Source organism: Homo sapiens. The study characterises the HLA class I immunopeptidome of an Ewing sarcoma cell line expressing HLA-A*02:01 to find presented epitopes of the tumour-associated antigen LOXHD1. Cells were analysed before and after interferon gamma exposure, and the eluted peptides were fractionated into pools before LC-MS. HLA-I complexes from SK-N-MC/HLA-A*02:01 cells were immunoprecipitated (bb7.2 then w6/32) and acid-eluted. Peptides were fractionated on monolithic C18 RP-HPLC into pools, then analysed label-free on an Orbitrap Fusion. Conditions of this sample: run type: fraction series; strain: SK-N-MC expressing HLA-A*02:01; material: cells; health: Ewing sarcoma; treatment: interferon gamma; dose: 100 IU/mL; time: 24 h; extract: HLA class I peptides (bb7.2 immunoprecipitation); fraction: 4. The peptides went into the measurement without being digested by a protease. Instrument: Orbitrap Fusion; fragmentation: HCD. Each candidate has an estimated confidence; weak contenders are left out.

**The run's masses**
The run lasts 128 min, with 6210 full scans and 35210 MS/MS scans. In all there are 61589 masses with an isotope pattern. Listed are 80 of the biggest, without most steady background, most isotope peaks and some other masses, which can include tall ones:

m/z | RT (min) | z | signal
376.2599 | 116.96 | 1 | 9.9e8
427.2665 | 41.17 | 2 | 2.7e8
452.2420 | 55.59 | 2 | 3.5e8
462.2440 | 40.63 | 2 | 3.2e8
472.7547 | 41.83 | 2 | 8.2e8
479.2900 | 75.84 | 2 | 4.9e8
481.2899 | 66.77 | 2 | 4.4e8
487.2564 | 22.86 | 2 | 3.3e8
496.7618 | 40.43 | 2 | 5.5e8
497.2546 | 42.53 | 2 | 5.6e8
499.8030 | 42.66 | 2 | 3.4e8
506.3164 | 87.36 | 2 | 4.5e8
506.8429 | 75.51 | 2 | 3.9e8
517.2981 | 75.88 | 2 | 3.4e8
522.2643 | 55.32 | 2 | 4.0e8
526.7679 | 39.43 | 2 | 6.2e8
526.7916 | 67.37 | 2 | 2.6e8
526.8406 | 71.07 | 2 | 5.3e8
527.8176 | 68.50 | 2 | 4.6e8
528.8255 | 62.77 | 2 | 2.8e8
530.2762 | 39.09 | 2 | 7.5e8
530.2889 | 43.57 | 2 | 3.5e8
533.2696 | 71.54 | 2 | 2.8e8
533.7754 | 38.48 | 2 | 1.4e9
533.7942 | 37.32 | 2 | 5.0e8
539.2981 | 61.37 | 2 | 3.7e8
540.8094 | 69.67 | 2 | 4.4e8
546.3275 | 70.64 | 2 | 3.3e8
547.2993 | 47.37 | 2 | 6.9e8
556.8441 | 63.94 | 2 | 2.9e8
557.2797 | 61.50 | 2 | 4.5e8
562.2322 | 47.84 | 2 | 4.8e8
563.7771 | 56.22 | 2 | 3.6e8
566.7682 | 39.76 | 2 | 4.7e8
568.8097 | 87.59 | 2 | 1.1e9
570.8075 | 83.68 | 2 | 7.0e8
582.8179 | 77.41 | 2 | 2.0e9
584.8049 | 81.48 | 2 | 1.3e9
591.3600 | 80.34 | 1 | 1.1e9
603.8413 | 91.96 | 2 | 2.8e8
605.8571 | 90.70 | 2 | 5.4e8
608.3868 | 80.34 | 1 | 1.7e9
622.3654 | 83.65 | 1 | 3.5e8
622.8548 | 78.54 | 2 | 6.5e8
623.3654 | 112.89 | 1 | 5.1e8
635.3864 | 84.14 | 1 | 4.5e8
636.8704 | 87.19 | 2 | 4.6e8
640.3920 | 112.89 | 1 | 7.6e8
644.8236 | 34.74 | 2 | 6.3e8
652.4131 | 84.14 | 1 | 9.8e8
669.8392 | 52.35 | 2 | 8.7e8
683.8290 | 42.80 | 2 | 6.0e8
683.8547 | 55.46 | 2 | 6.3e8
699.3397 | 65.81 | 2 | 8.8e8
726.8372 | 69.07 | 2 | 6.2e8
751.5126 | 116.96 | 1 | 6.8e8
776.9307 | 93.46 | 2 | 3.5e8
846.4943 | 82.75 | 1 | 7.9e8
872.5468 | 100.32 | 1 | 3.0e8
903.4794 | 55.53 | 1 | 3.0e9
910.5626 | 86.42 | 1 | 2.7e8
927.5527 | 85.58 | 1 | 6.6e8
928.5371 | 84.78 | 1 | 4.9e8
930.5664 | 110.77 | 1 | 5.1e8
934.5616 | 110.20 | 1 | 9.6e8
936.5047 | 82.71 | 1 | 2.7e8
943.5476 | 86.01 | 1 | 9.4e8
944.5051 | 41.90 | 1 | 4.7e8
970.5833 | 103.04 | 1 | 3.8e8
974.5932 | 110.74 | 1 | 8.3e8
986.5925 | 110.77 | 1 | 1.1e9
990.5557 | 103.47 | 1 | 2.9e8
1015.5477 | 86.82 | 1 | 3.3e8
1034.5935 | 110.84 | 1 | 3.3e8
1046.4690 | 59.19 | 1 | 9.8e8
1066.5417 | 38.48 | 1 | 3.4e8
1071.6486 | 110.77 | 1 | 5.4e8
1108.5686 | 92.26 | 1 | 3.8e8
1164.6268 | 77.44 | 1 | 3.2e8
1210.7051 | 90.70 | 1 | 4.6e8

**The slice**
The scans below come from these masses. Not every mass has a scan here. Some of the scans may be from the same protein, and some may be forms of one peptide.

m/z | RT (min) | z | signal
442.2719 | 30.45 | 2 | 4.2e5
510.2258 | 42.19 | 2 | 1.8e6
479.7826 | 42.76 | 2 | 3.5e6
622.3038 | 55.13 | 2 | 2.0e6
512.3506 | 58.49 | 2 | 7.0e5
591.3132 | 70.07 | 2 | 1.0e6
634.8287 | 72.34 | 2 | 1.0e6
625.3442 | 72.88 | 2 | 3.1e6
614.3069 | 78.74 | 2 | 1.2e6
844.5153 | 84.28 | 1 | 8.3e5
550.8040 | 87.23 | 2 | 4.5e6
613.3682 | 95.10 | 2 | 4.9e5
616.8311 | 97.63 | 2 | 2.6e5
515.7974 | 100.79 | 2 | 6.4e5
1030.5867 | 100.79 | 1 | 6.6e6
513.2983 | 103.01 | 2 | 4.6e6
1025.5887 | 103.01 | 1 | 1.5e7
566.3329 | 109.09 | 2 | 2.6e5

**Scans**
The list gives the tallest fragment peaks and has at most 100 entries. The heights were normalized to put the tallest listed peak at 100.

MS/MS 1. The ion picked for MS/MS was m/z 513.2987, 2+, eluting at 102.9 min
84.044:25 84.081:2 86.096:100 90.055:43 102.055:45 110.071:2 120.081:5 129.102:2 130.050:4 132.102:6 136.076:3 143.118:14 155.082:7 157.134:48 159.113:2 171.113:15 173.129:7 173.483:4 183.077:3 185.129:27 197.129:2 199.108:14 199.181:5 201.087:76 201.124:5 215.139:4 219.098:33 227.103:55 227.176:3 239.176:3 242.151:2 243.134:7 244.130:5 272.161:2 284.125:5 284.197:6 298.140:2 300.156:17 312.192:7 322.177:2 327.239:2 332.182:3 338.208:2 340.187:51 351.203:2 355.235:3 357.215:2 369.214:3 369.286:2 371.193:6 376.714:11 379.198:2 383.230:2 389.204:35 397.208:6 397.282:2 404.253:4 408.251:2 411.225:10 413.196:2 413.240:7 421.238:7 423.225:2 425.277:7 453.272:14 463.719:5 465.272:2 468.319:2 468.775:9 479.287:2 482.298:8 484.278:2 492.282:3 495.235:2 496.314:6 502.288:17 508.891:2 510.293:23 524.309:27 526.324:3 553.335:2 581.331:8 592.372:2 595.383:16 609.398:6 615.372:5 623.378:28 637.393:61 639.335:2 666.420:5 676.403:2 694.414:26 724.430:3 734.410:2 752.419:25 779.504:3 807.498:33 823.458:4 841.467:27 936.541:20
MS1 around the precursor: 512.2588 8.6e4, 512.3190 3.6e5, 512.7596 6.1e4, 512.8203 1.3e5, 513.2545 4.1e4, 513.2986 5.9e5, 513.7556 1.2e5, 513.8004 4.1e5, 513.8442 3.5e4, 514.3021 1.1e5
Match: ALPELLGLEA
Estimated probability: 0.99
Protein: Ribosome biogenesis protein SLX9 homolog (SLX9, Q9NSI2)
Peak annotations: {"90.055": "y1", "219.098": "y2", "332.182": "y3", "389.204": "y4", "502.288": "y5", "615.372": "y6", "841.467": "y8", "185.129": "b2", "411.225": "b4", "524.309": "b5", "637.393": "b6", "694.414": "b7", "807.498": "b8", "936.541": "b9", "201.087": "y2-H2O", "371.193": "y4-H2O", "484.278": "y5-H2O", "823.458": "y8-H2O", "676.403": "b7-H2O", "157.134": "a2", "383.230": "a4", "496.314": "a5", "609.398": "a6", "666.420": "a7", "779.504": "a8", "143.118": "int(LG-CO)", "171.113": "int(LG)", "199.108": "int(PE-CO)", "199.181": "int(LL-CO)", "215.139": "int(EL-CO)", "227.103": "int(PE)", "227.176": "int(LL)", "243.134": "int(EL)", "284.197": "int(LLG)", "300.156": "int(GLE)", "322.177": "int(LPE-H2O)", "340.187": "int(LPE)", "397.282": "int(LLGL)", "413.240": "int(ELLG)", "453.272": "int(LPEL)", "510.293": "int(PELLG)", "623.378": "int(PELLGL)", "84.044": "immonium E-H2O", "86.096": "immonium L/I", "102.055": "immonium E"}

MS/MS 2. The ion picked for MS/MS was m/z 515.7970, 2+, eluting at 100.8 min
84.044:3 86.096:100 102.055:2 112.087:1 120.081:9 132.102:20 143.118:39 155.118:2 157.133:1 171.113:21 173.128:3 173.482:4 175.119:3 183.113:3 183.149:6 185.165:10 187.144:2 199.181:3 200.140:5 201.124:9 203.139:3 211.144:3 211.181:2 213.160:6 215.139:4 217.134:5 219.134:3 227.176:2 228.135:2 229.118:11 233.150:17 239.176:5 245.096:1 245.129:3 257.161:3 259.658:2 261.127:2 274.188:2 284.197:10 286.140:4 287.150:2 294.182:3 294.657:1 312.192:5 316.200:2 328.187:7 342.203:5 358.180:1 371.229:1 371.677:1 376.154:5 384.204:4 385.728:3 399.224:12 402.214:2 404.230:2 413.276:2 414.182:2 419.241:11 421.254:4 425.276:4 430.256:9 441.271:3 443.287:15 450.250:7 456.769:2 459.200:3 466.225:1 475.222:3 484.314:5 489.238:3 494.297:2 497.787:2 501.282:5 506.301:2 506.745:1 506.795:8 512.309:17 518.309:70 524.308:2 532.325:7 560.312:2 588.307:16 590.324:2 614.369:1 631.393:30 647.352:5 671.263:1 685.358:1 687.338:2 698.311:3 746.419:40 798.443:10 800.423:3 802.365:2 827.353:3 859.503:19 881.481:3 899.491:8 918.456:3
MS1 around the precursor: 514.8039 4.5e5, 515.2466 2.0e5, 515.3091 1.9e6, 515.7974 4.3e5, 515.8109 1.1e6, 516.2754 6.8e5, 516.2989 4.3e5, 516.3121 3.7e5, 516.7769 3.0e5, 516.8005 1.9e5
Match: VLDIM[+15.9949]PLTL
Estimated probability: 0.99
Protein: ATP-dependent RNA helicase DDX24 (DDX24, Q9GZR7)
Peak annotations: {"132.102": "y1", "233.150": "y2", "443.287": "y4", "590.324": "y5", "213.160": "b2", "328.187": "b3", "441.271": "b4", "588.307": "b5", "685.358": "b6", "798.443": "b7", "899.491": "b8", "215.139": "y2-H2O", "425.276": "y4-H2O", "800.423": "y7-H2O", "524.308": "b5-CH4SO", "881.481": "b8-H2O", "185.165": "a2", "413.276": "a4", "560.312": "a5", "506.795": "p-H2O^2", "294.182": "int(PLT-H2O)", "312.192": "int(PLT)", "342.203": "int(LDI)", "358.180": "int(IM[+15.9949]P)", "376.154": "int(DIM[+15.9949])", "489.238": "int(LDIM[+15.9949])", "86.096": "immonium L/I"}
Probable co-eluting peptide: GLLDLPFRV, 2+, precursor 515.31. Ions: b2 171.113, y2 274.188, b3 284.197, b4 399.224, y3 421.254, b5 512.309, y4 518.309, y5 631.393, y6 746.419, y7 859.503

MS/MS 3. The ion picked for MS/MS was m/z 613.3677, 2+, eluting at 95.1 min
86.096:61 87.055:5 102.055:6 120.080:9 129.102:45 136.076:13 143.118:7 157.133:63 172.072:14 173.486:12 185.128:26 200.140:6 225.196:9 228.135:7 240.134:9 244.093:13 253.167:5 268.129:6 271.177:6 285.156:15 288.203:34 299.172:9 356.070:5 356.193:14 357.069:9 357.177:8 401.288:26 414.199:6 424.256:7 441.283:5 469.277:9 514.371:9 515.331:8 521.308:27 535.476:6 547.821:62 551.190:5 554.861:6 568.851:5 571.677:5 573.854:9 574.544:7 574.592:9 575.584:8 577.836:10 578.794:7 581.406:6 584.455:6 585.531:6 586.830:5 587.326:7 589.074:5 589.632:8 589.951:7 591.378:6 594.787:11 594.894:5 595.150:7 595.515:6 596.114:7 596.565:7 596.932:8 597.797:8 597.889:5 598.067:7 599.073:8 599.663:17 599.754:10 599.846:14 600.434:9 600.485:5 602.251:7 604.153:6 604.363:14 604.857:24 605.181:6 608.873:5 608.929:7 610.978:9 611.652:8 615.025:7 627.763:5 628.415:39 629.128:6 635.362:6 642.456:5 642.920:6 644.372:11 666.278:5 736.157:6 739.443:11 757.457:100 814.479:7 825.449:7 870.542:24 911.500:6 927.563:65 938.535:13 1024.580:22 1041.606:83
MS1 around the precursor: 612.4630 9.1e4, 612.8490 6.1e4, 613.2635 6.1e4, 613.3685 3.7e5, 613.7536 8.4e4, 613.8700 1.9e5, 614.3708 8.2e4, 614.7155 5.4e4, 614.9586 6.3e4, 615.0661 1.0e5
Match: ALNGLENILRL
Estimated probability: 0.99
Protein: Importin subunit alpha-7 (KPNA6, O60684) (or a close relative)
Peak annotations: {"288.203": "y2", "401.288": "y3", "514.371": "y4", "628.415": "y5", "757.457": "y6", "870.542": "y7", "927.563": "y8", "1041.606": "y9", "521.308": "y9^2", "185.128": "b2", "299.172": "b3", "356.193": "b4", "469.277": "b5", "825.449": "b8", "938.535": "b9", "547.821": "b10^2", "739.443": "y6-H2O", "1024.580": "y9-NH3", "157.133": "a2", "271.177": "a3", "441.283": "a5", "604.363": "p-H2O^2", "604.857": "p-NH3^2", "172.072": "int(NG)", "200.140": "int(LN-CO)", "228.135": "int(LN)", "244.093": "int(EN)", "285.156": "int(LNG)", "357.177": "int(LEN)", "414.199": "int(NGLE)", "86.096": "immonium L/I", "87.055": "immonium N", "102.055": "immonium E"}

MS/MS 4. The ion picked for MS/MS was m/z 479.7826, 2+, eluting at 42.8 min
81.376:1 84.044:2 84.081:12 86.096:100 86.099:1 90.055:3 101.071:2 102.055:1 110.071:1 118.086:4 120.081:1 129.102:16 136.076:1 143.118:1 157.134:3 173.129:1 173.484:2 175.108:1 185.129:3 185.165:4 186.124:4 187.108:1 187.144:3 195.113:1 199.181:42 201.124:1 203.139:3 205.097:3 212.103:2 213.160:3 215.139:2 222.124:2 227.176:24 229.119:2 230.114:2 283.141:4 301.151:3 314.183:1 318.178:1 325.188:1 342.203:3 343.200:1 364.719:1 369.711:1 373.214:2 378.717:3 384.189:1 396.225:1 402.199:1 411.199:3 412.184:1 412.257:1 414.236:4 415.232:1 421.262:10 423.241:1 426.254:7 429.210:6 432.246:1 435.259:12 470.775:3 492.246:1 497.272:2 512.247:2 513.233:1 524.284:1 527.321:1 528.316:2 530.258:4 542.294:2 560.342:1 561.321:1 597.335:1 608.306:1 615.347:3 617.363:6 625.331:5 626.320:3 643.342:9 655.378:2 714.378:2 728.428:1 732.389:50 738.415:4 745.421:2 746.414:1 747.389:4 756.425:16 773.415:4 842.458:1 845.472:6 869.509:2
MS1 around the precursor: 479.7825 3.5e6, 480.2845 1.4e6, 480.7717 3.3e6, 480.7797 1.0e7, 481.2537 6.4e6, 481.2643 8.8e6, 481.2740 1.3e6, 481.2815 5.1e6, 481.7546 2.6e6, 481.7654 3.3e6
Match: LLDGKQTLA
Estimated probability: 0.99
Protein: Condensin complex subunit 1 (NCAPD2, Q15021)
Peak annotations: {"90.055": "y1", "203.139": "y2", "432.246": "y4", "560.342": "y5", "617.363": "y6", "732.389": "y7", "845.472": "y8", "423.241": "y8^2", "227.176": "b2", "342.203": "b3", "527.321": "b5", "655.378": "b6", "756.425": "b7", "378.717": "b7^2", "869.509": "b8", "435.259": "b8^2", "185.129": "y2-H2O", "414.236": "y4-H2O", "714.378": "y7-H2O", "738.415": "b7-H2O", "369.711": "b7-H2O^2", "426.254": "b8-H2O^2", "199.181": "a2", "728.428": "a7", "470.775": "p-H2O^2", "186.124": "int(GK)", "187.144": "int(TL-CO)", "201.124": "int(LD-CO)", "212.103": "int(QT-H2O)", "215.139": "int(TL)", "229.119": "int(LD)", "230.114": "int(QT)", "301.151": "int(DGK)", "314.183": "int(GKQ)", "325.188": "int(QTL-H2O)", "343.200": "int(QTL)", "415.232": "int(GKQT)", "429.210": "int(DGKQ)", "84.044": "immonium Q-NH3", "84.081": "immonium K-NH3", "86.096": "immonium L/I", "101.071": "immonium Q"}

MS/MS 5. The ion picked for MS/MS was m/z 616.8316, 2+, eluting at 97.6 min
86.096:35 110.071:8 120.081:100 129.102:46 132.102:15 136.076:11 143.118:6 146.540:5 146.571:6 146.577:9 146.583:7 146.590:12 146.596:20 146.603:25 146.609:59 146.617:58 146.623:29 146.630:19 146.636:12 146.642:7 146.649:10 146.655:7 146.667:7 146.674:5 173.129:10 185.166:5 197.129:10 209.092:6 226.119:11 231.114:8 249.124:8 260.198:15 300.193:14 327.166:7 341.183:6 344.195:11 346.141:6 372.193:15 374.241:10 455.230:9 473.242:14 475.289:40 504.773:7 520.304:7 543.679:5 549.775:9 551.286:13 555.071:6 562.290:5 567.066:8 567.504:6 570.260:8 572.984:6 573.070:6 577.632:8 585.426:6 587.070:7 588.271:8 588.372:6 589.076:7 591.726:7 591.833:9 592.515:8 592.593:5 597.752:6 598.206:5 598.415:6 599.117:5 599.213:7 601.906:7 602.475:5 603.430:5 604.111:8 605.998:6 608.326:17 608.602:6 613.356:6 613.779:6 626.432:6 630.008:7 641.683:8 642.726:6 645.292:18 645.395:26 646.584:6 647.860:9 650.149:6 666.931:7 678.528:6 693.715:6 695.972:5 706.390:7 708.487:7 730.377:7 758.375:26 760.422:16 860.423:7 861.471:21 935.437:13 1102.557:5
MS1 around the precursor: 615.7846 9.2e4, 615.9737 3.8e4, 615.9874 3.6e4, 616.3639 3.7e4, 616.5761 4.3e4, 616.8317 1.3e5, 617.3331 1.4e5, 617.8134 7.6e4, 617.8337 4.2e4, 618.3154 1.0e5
Match: [-17.0265]-QLFTDGITNKL
Estimated probability: 0.99
Protein: Ethanolamine kinase 1 (ETNK1, Q9HBU6)
Peak annotations: {"132.102": "y1", "260.198": "y2", "374.241": "y3", "475.289": "y4", "588.372": "y5", "645.395": "y6", "760.422": "y7", "861.471": "y8", "504.773": "y9^2", "372.193": "b3", "473.242": "b4", "588.271": "b5", "645.292": "b6", "758.375": "b7", "551.286": "b10^2", "455.230": "b4-H2O", "570.260": "b5-H2O", "197.129": "a2", "344.195": "a3", "730.377": "a7", "86.096": "immonium L/I", "120.081": "immonium F"}

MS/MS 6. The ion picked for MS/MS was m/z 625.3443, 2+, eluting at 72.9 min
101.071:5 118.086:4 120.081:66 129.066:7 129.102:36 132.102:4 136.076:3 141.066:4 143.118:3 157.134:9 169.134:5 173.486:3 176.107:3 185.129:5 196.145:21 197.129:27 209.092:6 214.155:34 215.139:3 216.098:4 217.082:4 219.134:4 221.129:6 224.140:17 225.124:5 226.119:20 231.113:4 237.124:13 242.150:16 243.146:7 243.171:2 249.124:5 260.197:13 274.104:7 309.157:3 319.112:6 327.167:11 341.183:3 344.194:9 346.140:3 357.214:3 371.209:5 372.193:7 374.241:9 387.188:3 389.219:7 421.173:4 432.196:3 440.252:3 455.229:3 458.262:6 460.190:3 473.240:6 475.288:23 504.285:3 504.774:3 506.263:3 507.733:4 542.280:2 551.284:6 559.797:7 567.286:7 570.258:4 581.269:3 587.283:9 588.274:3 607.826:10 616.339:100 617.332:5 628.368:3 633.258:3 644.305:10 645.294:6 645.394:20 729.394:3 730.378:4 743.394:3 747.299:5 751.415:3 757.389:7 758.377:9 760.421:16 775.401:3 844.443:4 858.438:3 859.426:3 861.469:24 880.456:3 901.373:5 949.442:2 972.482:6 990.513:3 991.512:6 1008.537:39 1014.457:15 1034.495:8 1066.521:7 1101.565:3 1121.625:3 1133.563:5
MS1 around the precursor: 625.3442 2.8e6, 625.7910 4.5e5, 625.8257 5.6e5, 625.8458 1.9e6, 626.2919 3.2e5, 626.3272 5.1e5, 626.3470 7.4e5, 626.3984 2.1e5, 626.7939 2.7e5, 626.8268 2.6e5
Relative to scan 5, the neutral mass is about 17.03 Da heavier. The peaks in common include that scan's y1, y2, y3, y4, y6, y7, y8 and y9^2. Shifted by that mass, divided by the ion's charge: that scan's b3 to 389.219, b7 to 775.401, b10^2 to 559.797.
Match: QLFTDGITNKL
Estimated probability: 0.99
Protein: Ethanolamine kinase 1 (ETNK1, Q9HBU6)
Peak annotations: {"132.102": "y1", "260.197": "y2", "374.241": "y3", "475.288": "y4", "645.394": "y6", "760.421": "y7", "861.469": "y8", "1008.537": "y9", "504.774": "y9^2", "1121.625": "y10", "242.150": "b2", "389.219": "b3", "775.401": "b7", "559.797": "b10^2", "243.171": "y2-NH3", "357.214": "y3-NH3", "458.262": "y4-NH3", "628.368": "y6-NH3", "743.394": "y7-NH3", "844.443": "y8-NH3", "991.512": "y9-NH3", "224.140": "b2-H2O", "225.124": "b2-NH3", "371.209": "b3-H2O", "372.193": "b3-NH3", "473.240": "b4-NH3", "587.283": "b5-H2O", "644.305": "b6-H2O", "645.294": "b6-NH3", "757.389": "b7-H2O", "758.377": "b7-NH3", "858.438": "b8-H2O", "859.426": "b8-NH3", "972.482": "b9-H2O", "1101.565": "b10-NH3", "551.284": "b10-NH3^2", "101.071": "a1", "214.155": "a2", "616.339": "p-H2O^2", "197.129": "int(IT-H2O)", "215.139": "int(IT)", "216.098": "int(TN)", "217.082": "int(TD)", "221.129": "int(FT-CO)", "231.113": "int(FT-H2O)", "243.146": "int(NK)", "249.124": "int(FT)", "274.104": "int(TDG)", "344.194": "int(TNK)", "387.188": "int(TDGI)", "421.173": "int(FTDG)", "120.081": "immonium F"}
Probable co-eluting peptide: ALGEEWKGYVV, 2+, precursor 625.83. Ions: y1 118.086, b2 185.129, y6 751.415, y7 880.456, b9 1034.495, y9 1066.521, b10 1133.563

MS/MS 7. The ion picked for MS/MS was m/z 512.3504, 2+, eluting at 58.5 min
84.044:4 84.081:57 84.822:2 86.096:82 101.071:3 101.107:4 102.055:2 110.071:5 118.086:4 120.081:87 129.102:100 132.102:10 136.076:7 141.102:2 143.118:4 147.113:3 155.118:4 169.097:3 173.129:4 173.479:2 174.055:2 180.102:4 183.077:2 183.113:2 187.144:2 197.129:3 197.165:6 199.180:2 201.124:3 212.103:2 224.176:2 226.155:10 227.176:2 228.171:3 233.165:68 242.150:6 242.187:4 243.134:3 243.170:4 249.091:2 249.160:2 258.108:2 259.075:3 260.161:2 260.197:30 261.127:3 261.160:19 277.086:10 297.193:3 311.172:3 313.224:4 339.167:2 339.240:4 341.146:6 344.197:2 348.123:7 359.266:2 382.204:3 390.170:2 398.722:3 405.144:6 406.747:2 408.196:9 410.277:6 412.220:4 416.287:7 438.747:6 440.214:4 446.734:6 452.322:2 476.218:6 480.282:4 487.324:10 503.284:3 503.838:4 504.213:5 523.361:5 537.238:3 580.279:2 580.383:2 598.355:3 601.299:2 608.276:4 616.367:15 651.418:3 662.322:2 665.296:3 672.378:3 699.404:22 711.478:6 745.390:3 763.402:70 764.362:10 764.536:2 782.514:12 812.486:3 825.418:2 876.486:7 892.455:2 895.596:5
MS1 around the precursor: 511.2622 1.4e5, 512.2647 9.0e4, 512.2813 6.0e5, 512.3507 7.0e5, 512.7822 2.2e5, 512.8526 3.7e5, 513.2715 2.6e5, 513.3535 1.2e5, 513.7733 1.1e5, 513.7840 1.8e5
Match: KIAPKILQL
Estimated probability: 0.99
Protein: Ras-GEF domain-containing family member 1B (RASGEF1B, Q0VAM2)
Peak annotations: {"132.102": "y1", "260.161": "y2", "711.478": "y6", "782.514": "y7", "895.596": "y8", "242.187": "b2", "313.224": "b3", "410.277": "b4", "764.536": "b7", "242.150": "y2-H2O", "243.134": "y2-NH3", "224.176": "b2-H2O", "197.129": "b4-NH3^2", "101.107": "a1", "503.838": "p-NH3^2", "84.044": "immonium Q-NH3", "84.081": "immonium K-NH3", "86.096": "immonium L/I", "101.071": "immonium Q"}
Probable co-eluting peptide: FIM[+15.9949]EAGVKL, 2+, precursor 512.28. Ions: y2 260.197, b2 261.160, y3 359.266, b3 408.196, y4 416.287, y5 487.324, b4 537.238, b5 608.276, y6 616.367, b6 665.296, y7 763.402, b7 764.362, y8 876.486, b8 892.455

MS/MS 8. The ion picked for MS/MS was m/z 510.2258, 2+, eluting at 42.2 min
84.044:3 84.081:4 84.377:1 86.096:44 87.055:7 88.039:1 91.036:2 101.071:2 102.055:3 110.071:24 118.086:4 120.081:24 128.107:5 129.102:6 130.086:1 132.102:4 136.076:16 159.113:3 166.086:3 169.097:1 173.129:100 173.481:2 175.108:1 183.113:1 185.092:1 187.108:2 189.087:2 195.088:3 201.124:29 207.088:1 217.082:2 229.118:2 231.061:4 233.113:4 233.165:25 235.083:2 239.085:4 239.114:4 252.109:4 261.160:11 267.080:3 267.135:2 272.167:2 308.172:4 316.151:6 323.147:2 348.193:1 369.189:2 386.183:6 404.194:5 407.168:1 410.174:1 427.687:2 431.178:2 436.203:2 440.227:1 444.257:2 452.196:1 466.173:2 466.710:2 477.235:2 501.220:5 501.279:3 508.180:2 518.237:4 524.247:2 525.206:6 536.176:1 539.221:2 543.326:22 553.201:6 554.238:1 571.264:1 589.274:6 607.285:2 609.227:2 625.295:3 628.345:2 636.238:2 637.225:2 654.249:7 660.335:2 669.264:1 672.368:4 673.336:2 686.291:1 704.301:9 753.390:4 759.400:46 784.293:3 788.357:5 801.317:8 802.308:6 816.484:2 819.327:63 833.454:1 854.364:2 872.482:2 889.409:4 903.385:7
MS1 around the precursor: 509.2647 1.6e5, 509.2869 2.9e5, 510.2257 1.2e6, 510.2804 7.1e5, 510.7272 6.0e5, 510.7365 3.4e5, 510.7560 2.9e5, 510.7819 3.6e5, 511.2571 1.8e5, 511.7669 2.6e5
Match: SLDDANHTF
Estimated probability: 0.99
Protein: Protein tweety homolog 2 (TTYH2, Q9BSA4)
Peak annotations: {"166.086": "y1", "267.135": "y2", "404.194": "y3", "518.237": "y4", "589.274": "y5", "704.301": "y6", "819.327": "y7", "466.710": "y8^2", "201.124": "b2", "316.151": "b3", "431.178": "b4", "854.364": "b8", "427.687": "b8^2", "386.183": "y3-H2O", "571.264": "y5-H2O", "686.291": "y6-H2O", "801.317": "y7-H2O", "802.308": "y7-NH3", "183.113": "b2-H2O", "173.129": "a2", "501.220": "p-H2O^2", "229.118": "int(LD)", "231.061": "int(DD)", "239.114": "int(HT)", "252.109": "int(NH)", "323.147": "int(ANH)", "86.096": "immonium L/I", "87.055": "immonium N", "88.039": "immonium D", "110.071": "immonium H", "120.081": "immonium F"}
Probable co-eluting peptide: FISEPARTV, 2+, precursor 510.28. Ions: y1 118.086, b2 261.160, b3 348.193, b4 477.235, y5 543.326, y6 672.368, y7 759.400, y8 872.482

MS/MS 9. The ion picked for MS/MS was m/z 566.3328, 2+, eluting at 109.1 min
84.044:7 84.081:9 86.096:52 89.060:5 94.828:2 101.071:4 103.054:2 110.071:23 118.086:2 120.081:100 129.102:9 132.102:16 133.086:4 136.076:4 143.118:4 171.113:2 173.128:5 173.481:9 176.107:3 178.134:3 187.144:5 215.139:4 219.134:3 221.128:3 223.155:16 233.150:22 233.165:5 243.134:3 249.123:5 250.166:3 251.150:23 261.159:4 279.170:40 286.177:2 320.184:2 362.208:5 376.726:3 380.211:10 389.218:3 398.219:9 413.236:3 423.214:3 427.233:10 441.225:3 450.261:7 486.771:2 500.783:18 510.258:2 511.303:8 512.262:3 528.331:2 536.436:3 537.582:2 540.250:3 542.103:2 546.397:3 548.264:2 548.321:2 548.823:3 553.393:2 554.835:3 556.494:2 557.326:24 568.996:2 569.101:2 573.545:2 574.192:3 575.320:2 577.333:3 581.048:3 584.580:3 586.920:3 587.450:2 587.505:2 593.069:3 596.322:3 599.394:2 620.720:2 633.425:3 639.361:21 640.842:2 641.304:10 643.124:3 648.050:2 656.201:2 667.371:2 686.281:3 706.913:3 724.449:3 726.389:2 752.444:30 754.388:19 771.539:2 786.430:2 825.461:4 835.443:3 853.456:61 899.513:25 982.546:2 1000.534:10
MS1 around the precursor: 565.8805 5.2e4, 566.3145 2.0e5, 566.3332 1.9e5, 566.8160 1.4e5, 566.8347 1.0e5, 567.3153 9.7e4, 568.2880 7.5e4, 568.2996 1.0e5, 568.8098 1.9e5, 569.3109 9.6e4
Match: HLFIQIFTL
Estimated probability: 0.99
Protein: Sodium/bile acid cotransporter 7 (SLC10A7, Q0GE19)
Peak annotations: {"132.102": "y1", "233.150": "y2", "251.150": "b2", "398.219": "b3", "511.303": "b4", "639.361": "b5", "320.184": "b5^2", "752.444": "b6", "376.726": "b6^2", "899.513": "b7", "450.261": "b7^2", "500.783": "b8^2", "215.139": "y2-H2O", "362.208": "y3-H2O", "982.546": "b8-H2O", "223.155": "a2", "724.449": "a6", "557.326": "p-H2O^2", "221.128": "int(FT-CO)", "233.165": "int(LF-CO)", "249.123": "int(FT)", "261.159": "int(LF)", "389.218": "int(FIQ)", "84.044": "immonium Q-NH3", "86.096": "immonium L/I", "101.071": "immonium Q", "110.071": "immonium H", "120.081": "immonium F"}

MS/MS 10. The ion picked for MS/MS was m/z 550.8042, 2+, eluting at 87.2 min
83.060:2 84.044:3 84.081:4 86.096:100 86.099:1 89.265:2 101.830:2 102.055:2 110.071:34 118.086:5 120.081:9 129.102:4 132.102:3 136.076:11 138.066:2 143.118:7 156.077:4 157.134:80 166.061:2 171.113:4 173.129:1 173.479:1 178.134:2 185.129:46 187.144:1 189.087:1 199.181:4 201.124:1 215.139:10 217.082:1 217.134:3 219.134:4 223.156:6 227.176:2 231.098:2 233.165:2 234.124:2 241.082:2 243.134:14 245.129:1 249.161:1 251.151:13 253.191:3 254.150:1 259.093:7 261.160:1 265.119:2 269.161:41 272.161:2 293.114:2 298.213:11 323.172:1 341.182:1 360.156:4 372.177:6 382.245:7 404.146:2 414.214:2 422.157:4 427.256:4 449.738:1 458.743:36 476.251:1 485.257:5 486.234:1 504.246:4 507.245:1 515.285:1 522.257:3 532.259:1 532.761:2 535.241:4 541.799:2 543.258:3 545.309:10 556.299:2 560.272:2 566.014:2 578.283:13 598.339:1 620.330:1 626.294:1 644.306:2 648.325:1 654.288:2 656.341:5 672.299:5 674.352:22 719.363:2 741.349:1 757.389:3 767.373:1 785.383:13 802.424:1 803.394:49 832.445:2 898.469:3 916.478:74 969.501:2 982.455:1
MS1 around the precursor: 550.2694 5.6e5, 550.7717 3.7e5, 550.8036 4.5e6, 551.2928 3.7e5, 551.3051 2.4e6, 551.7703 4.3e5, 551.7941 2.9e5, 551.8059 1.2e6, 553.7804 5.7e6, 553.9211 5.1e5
Match: AIIEEYLHL
Estimated probability: 0.99
Protein: Eukaryotic translation initiation factor 4 gamma 1 (EIF4G1, Q04637)
Peak annotations: {"132.102": "y1", "269.161": "y2", "382.245": "y3", "545.309": "y4", "674.352": "y5", "803.394": "y6", "916.478": "y7", "458.743": "y7^2", "515.285": "y8^2", "185.129": "b2", "298.213": "b3", "427.256": "b4", "556.299": "b5", "719.363": "b6", "832.445": "b7", "969.501": "b8", "485.257": "b8^2", "251.151": "y2-H2O", "656.341": "y5-H2O", "785.383": "y6-H2O", "898.469": "y7-H2O", "449.738": "y7-H2O^2", "476.251": "b8-H2O^2", "157.134": "a2", "541.799": "p-H2O^2", "199.181": "int(II-CO)", "215.139": "int(IE-CO)", "227.176": "int(II)", "231.098": "int(EE-CO)", "241.082": "int(EE-H2O)", "243.134": "int(IE)", "259.093": "int(EE)", "265.119": "int(EY-CO)", "293.114": "int(EY)", "372.177": "int(IEE)", "404.146": "int(EEY-H2O)", "414.214": "int(YLH)", "422.157": "int(EEY)", "535.241": "int(IEEY)", "543.258": "int(EYLH)", "84.044": "immonium E-H2O", "86.096": "immonium L/I", "102.055": "immonium E", "110.071": "immonium H", "136.076": "immonium Y"}

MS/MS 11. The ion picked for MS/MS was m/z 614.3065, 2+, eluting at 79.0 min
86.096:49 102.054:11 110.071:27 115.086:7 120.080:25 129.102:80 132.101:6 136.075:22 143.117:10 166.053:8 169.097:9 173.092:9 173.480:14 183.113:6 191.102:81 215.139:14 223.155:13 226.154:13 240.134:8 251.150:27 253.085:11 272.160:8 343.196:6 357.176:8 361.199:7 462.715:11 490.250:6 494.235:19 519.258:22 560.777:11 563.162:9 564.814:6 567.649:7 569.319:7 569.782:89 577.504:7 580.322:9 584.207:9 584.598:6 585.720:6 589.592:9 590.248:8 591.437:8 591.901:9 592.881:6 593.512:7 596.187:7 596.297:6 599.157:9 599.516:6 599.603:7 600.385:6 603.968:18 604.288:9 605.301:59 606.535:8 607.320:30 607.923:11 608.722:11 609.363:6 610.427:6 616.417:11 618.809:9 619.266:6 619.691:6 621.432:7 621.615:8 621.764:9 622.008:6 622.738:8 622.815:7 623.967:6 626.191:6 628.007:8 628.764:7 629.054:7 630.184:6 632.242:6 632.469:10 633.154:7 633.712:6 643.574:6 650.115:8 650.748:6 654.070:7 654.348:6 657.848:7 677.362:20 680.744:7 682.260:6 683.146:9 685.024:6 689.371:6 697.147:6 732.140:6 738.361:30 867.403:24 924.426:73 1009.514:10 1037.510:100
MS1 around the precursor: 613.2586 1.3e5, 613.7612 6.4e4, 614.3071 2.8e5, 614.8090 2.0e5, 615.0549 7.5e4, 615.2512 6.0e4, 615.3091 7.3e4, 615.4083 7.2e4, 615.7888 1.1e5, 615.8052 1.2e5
Match: HLQDLMEGLTA
Estimated probability: 0.99
Protein: DNA topoisomerase 1 (TOP1, P11387)
Peak annotations: {"191.102": "y2", "490.250": "y5", "251.150": "b2", "494.235": "b4", "607.320": "b5", "738.361": "b6", "867.403": "b7", "924.426": "b8", "462.715": "b8^2", "1037.510": "b9", "519.258": "b9^2", "569.782": "b10^2", "173.092": "y2-H2O", "343.196": "y4-H2O", "361.199": "b3-H2O", "560.777": "b10-H2O^2", "223.155": "a2", "1009.514": "a9", "605.301": "p-H2O^2", "215.139": "int(LT)", "272.160": "int(GLT)", "357.176": "int(LQD)", "86.096": "immonium L/I", "102.054": "immonium E", "110.071": "immonium H"}

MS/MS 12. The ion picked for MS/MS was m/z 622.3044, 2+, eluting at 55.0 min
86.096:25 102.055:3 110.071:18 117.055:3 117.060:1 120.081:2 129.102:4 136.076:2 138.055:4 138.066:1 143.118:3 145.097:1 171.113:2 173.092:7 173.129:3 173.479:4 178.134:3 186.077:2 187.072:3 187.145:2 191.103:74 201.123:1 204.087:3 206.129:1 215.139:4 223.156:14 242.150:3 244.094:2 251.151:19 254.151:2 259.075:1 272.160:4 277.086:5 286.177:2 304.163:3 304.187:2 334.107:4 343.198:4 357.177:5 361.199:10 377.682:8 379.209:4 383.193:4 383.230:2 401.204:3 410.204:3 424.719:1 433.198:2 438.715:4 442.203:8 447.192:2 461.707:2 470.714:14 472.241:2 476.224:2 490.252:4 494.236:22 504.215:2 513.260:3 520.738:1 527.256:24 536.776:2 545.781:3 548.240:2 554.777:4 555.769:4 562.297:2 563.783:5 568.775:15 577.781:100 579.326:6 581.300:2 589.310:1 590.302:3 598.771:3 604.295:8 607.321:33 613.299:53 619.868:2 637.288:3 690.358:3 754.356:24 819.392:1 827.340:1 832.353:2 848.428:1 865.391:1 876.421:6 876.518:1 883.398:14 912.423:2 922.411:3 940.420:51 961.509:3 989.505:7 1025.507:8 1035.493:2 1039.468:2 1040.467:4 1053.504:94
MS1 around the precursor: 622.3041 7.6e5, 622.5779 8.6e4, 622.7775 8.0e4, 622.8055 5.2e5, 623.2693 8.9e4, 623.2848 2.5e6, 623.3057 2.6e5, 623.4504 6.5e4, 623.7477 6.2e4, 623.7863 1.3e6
Compared with scan 11, the neutral mass is about 16.00 Da heavier. Recurring here: that scan's b2, b4, b5, y2 and y5. Shifted by that mass, divided by the ion's charge: that scan's b6 to 754.356, b7 to 883.398, b8 to 940.420, b8^2 to 470.714, b9 to 1053.504.
Match: HLQDLM[+15.9949]EGLTA
Estimated probability: 0.99
Protein: DNA topoisomerase 1 (TOP1, P11387)
Peak annotations: {"191.103": "y2", "304.187": "y3", "490.252": "y5", "637.288": "y6", "865.391": "y8", "251.151": "b2", "379.209": "b3", "494.236": "b4", "607.321": "b5", "304.163": "b5^2", "754.356": "b6", "377.682": "b6^2", "883.398": "b7", "442.203": "b7^2", "940.420": "b8", "470.714": "b8^2", "1053.504": "b9", "527.256": "b9^2", "577.781": "b10^2", "173.092": "y2-H2O", "286.177": "y3-H2O", "343.198": "y4-H2O", "472.241": "y5-H2O", "361.199": "b3-H2O", "476.224": "b4-H2O", "589.310": "b5-H2O", "690.358": "b6-CH4SO", "433.198": "b7-H2O^2", "876.421": "b8-CH4SO", "922.411": "b8-H2O", "461.707": "b8-H2O^2", "989.505": "b9-CH4SO", "1035.493": "b9-H2O", "568.775": "b10-H2O^2", "223.156": "a2", "579.326": "a5", "912.423": "a8", "1025.507": "a9", "590.302": "p-CH4SO^2", "613.299": "p-H2O^2", "143.118": "int(GL-CO)", "171.113": "int(GL)", "187.072": "int(EG)", "187.145": "int(LT-CO)", "215.139": "int(LT)", "242.150": "int(LQ)", "244.094": "int(QD)", "254.151": "int(GLT-H2O)", "259.075": "int(M[+15.9949]E-H2O)", "272.160": "int(GLT)", "277.086": "int(M[+15.9949]E)", "334.107": "int(M[+15.9949]EG)", "357.177": "int(LQD)", "401.204": "int(EGLT)", "447.192": "int(LM[+15.9949]EG)", "504.215": "int(QDLM[+15.9949])", "86.096": "immonium L/I", "102.055": "immonium E", "110.071": "immonium H"}

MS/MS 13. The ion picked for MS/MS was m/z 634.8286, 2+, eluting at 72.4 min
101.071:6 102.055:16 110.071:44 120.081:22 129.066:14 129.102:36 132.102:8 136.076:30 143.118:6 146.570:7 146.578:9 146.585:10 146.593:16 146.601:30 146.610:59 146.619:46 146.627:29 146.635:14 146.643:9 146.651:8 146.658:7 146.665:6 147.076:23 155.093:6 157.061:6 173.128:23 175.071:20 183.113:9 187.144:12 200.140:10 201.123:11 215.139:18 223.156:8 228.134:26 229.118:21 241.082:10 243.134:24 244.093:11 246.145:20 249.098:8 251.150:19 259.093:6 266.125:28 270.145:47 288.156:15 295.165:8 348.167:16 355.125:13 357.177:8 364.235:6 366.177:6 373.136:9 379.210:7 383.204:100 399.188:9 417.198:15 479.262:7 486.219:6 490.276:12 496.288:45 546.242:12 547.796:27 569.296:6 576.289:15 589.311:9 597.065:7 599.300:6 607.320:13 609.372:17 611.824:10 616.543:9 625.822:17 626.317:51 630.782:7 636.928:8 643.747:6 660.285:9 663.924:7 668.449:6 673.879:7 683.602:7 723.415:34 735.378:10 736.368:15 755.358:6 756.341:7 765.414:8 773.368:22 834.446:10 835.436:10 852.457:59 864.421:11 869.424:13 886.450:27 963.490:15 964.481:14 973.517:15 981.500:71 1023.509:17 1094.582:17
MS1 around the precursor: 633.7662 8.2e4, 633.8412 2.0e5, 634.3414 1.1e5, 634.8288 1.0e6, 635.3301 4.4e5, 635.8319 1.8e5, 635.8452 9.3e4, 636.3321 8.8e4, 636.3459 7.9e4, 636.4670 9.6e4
Match: SSLEENLLHQV
Estimated probability: 0.99
Protein: Chromodomain-helicase-DNA-binding protein 9 (CHD9, Q3L8U1)
Peak annotations: {"246.145": "y2", "383.204": "y3", "496.288": "y4", "609.372": "y5", "723.415": "y6", "852.457": "y7", "981.500": "y8", "1094.582": "y9", "547.796": "y9^2", "175.071": "b2", "288.156": "b3", "417.198": "b4", "546.242": "b5", "660.285": "b6", "773.368": "b7", "886.450": "b8", "1023.509": "b9", "576.289": "b10^2", "228.134": "y2-H2O", "229.118": "y2-NH3", "366.177": "y3-NH3", "479.262": "y4-NH3", "834.446": "y7-H2O", "835.436": "y7-NH3", "963.490": "y8-H2O", "964.481": "y8-NH3", "157.061": "b2-H2O", "270.145": "b3-H2O", "399.188": "b4-H2O", "755.358": "b7-H2O", "756.341": "b7-NH3", "869.424": "b8-NH3", "147.076": "a2", "625.822": "p-H2O^2", "626.317": "p-NH3^2", "173.128": "int(SL-CO)", "183.113": "int(SL-H2O)", "201.123": "int(SL)", "215.139": "int(LE-CO)", "223.156": "int(LH-CO)", "241.082": "int(EE-H2O)", "243.134": "int(LE)", "244.093": "int(EN)", "251.150": "int(LH)", "259.093": "int(EE)", "266.125": "int(HQ)", "355.125": "int(EEN-H2O)", "357.177": "int(ENL)", "364.235": "int(LLH)", "373.136": "int(EEN)", "379.210": "int(LHQ)", "486.219": "int(LEEN)", "101.071": "immonium Q", "102.055": "immonium E", "110.071": "immonium H"}

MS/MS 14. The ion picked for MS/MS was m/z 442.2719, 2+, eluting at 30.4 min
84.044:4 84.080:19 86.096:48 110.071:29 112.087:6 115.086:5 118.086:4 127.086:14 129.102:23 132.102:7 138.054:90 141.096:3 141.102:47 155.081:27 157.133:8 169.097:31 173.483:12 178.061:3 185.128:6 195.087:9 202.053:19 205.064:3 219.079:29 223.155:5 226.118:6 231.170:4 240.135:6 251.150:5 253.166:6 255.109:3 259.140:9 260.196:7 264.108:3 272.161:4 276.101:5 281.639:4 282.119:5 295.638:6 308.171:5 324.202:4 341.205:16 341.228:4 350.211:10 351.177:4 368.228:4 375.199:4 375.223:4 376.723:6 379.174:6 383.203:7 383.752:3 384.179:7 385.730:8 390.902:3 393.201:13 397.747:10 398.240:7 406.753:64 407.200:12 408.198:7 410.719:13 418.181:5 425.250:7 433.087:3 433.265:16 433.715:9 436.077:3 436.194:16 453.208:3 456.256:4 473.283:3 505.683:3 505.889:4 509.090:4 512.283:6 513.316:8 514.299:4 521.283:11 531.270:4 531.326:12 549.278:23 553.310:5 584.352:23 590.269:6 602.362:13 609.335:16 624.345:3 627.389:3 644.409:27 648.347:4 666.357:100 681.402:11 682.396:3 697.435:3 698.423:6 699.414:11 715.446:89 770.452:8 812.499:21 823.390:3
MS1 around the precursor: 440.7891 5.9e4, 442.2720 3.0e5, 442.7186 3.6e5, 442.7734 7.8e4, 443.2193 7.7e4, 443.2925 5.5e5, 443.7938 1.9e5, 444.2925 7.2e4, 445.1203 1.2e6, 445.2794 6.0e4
Match: APAIRDKL
Estimated probability: 0.99
Protein: ATP-dependent RNA helicase DDX24 (DDX24, Q9GZR7)
Peak annotations: {"132.102": "y1", "260.196": "y2", "375.223": "y3", "531.326": "y4", "644.409": "y5", "715.446": "y6", "812.499": "y7", "406.753": "y7^2", "169.097": "b2", "240.135": "b3", "624.345": "b6", "376.723": "b7^2", "513.316": "y4-H2O", "514.299": "y4-NH3", "697.435": "y6-H2O", "698.423": "y6-NH3", "397.747": "y7-H2O^2", "398.240": "y7-NH3^2", "141.102": "a2", "433.265": "p-H2O^2", "341.228": "int(AIR)", "456.256": "int(AIRD)", "553.310": "int(PAIRD)", "681.402": "int(PAIRDK)", "84.080": "immonium K-NH3", "86.096": "immonium L/I", "112.087": "immonium R-NH3"}

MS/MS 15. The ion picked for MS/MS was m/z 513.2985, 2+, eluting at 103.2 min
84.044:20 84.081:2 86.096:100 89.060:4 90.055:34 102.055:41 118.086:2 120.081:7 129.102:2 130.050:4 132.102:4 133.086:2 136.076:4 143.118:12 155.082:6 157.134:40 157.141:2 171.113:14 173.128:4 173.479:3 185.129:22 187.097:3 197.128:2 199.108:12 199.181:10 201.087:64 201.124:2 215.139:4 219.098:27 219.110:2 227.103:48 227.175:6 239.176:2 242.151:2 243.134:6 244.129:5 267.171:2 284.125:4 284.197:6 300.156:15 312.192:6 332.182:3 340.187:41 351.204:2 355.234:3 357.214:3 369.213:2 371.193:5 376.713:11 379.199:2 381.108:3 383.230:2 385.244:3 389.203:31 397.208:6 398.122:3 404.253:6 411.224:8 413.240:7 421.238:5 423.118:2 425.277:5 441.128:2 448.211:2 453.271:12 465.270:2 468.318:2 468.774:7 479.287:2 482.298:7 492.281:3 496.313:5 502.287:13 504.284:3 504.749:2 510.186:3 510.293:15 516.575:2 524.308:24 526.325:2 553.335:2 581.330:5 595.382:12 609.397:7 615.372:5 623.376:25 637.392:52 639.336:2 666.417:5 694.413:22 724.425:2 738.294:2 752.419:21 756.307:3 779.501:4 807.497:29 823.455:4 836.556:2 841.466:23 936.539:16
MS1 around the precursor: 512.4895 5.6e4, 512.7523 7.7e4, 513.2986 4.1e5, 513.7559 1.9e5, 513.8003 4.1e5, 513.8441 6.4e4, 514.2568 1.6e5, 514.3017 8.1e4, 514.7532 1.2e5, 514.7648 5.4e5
Same precursor as scan 1 and at about the same time. Shared peaks include scan 1's b9, y1, y2, y3, y4, y5, y6 and y8.
Match: ALPELLGLEA
Estimated probability: 0.99
Protein: Ribosome biogenesis protein SLX9 homolog (SLX9, Q9NSI2)
Peak annotations: {"90.055": "y1", "219.098": "y2", "332.182": "y3", "389.203": "y4", "502.287": "y5", "615.372": "y6", "841.466": "y8", "185.129": "b2", "411.224": "b4", "524.308": "b5", "637.392": "b6", "694.413": "b7", "807.497": "b8", "936.539": "b9", "201.087": "y2-H2O", "371.193": "y4-H2O", "823.455": "y8-H2O", "157.134": "a2", "383.230": "a4", "496.313": "a5", "609.397": "a6", "666.417": "a7", "779.501": "a8", "143.118": "int(LG-CO)", "171.113": "int(LG)", "199.108": "int(PE-CO)", "199.181": "int(LL-CO)", "215.139": "int(EL-CO)", "227.103": "int(PE)", "227.175": "int(LL)", "243.134": "int(EL)", "284.197": "int(LLG)", "300.156": "int(GLE)", "340.187": "int(LPE)", "413.240": "int(ELLG)", "453.271": "int(LPEL)", "510.293": "int(PELLG)", "623.376": "int(PELLGL)", "84.044": "immonium E-H2O", "86.096": "immonium L/I", "102.055": "immonium E"}

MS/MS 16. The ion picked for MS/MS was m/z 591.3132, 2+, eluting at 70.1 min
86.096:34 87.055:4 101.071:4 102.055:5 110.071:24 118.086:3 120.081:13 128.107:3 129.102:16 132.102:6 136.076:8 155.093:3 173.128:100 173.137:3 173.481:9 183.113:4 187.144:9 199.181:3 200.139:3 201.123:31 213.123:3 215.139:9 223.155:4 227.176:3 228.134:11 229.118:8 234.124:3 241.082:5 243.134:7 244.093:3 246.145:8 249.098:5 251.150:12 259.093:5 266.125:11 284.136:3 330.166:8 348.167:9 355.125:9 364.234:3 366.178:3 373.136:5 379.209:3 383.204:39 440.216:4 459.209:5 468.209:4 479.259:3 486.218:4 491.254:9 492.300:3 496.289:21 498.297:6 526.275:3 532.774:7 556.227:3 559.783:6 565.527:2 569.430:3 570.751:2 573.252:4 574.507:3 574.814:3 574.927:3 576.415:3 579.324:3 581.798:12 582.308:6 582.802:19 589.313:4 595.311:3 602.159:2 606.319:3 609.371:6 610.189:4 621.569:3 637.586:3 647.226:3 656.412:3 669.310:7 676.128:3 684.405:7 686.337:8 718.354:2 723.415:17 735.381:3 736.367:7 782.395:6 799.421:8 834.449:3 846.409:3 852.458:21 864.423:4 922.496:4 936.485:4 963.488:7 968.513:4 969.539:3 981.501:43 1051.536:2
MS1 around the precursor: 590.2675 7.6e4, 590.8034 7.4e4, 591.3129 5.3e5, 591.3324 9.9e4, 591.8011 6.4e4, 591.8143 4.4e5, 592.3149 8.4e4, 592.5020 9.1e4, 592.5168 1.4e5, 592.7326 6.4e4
Relative to scan 13, the neutral mass is about 87.03 Da lighter. Shared peaks include scan 13's y2, y3, y4, y5, y6, y7 and y8. Moved by the same mass: scan 13's b3 to 201.123 (b2 here), b4 to 330.166 (b3 here), b5 to 459.209 (b4 here), b6 to 573.252 (b5 here), b7 to 686.337 (b6 here).
Match: SLEENLLHQV
Estimated probability: 0.99
Protein: Chromodomain-helicase-DNA-binding protein 9 (CHD9, Q3L8U1)
Peak annotations: {"118.086": "y1", "246.145": "y2", "383.204": "y3", "496.289": "y4", "609.371": "y5", "723.415": "y6", "852.458": "y7", "981.501": "y8", "491.254": "y8^2", "201.123": "b2", "330.166": "b3", "459.209": "b4", "573.252": "b5", "686.337": "b6", "799.421": "b7", "936.485": "b8", "532.774": "b9^2", "228.134": "y2-H2O", "229.118": "y2-NH3", "366.178": "y3-NH3", "479.259": "y4-NH3", "834.449": "y7-H2O", "963.488": "y8-H2O", "183.113": "b2-H2O", "556.227": "b5-NH3", "669.310": "b6-NH3", "782.395": "b7-NH3", "173.128": "a2", "582.308": "p-H2O^2", "582.802": "p-NH3^2", "199.181": "int(LL-CO)", "215.139": "int(LE-CO)", "223.155": "int(LH-CO)", "227.176": "int(LL)", "241.082": "int(EE-H2O)", "243.134": "int(LE)", "244.093": "int(EN)", "251.150": "int(LH)", "259.093": "int(EE)", "266.125": "int(HQ)", "355.125": "int(EEN-H2O)", "364.234": "int(LLH)", "373.136": "int(EEN)", "379.209": "int(LHQ)", "486.218": "int(LEEN)", "86.096": "immonium L/I", "87.055": "immonium N", "101.071": "immonium Q", "102.055": "immonium E", "110.071": "immonium H"}

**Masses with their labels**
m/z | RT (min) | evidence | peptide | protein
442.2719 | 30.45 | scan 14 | APAIRDKL | DDX24
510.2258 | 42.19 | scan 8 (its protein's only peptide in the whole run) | SLDDANHTF | TTYH2 (rests on one peptide)
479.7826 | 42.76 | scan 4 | LLDGKQTLA | NCAPD2
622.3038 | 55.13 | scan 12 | HLQDLM[+15.9949]EGLTA | TOP1
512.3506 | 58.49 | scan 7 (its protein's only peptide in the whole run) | KIAPKILQL | RASGEF1B (rests on one peptide)
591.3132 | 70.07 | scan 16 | SLEENLLHQV | CHD9
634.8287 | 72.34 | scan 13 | SSLEENLLHQV | CHD9
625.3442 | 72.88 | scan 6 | QLFTDGITNKL | ETNK1
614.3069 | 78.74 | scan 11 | HLQDLMEGLTA | TOP1
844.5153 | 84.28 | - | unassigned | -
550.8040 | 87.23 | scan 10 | AIIEEYLHL | EIF4G1
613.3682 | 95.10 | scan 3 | ALNGLENILRL | KPNA6 (or a close relative)
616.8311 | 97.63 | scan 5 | [-17.0265]-QLFTDGITNKL | ETNK1
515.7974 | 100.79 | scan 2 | VLDIM[+15.9949]PLTL | DDX24
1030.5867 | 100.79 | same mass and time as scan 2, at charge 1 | VLDIM[+15.9949]PLTL | DDX24
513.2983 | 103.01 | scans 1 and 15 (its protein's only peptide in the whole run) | ALPELLGLEA | SLX9 (rests on one peptide)
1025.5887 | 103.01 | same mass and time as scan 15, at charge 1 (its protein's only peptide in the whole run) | ALPELLGLEA | SLX9 (rests on one peptide)
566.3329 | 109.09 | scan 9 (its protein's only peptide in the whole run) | HLFIQIFTL | SLC10A7 (rests on one peptide)

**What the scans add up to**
- Scans 2 and 14: 2 peptides of ATP-dependent RNA helicase DDX24 (DDX24, Q9GZR7). These scans cover residues 224-231 and 609-617 of its 859 residues.
- Scans 13 and 16: 2 peptides of Chromodomain-helicase-DNA-binding protein 9 (CHD9, Q3L8U1). These scans cover residues 384-394 of its 2897 residues.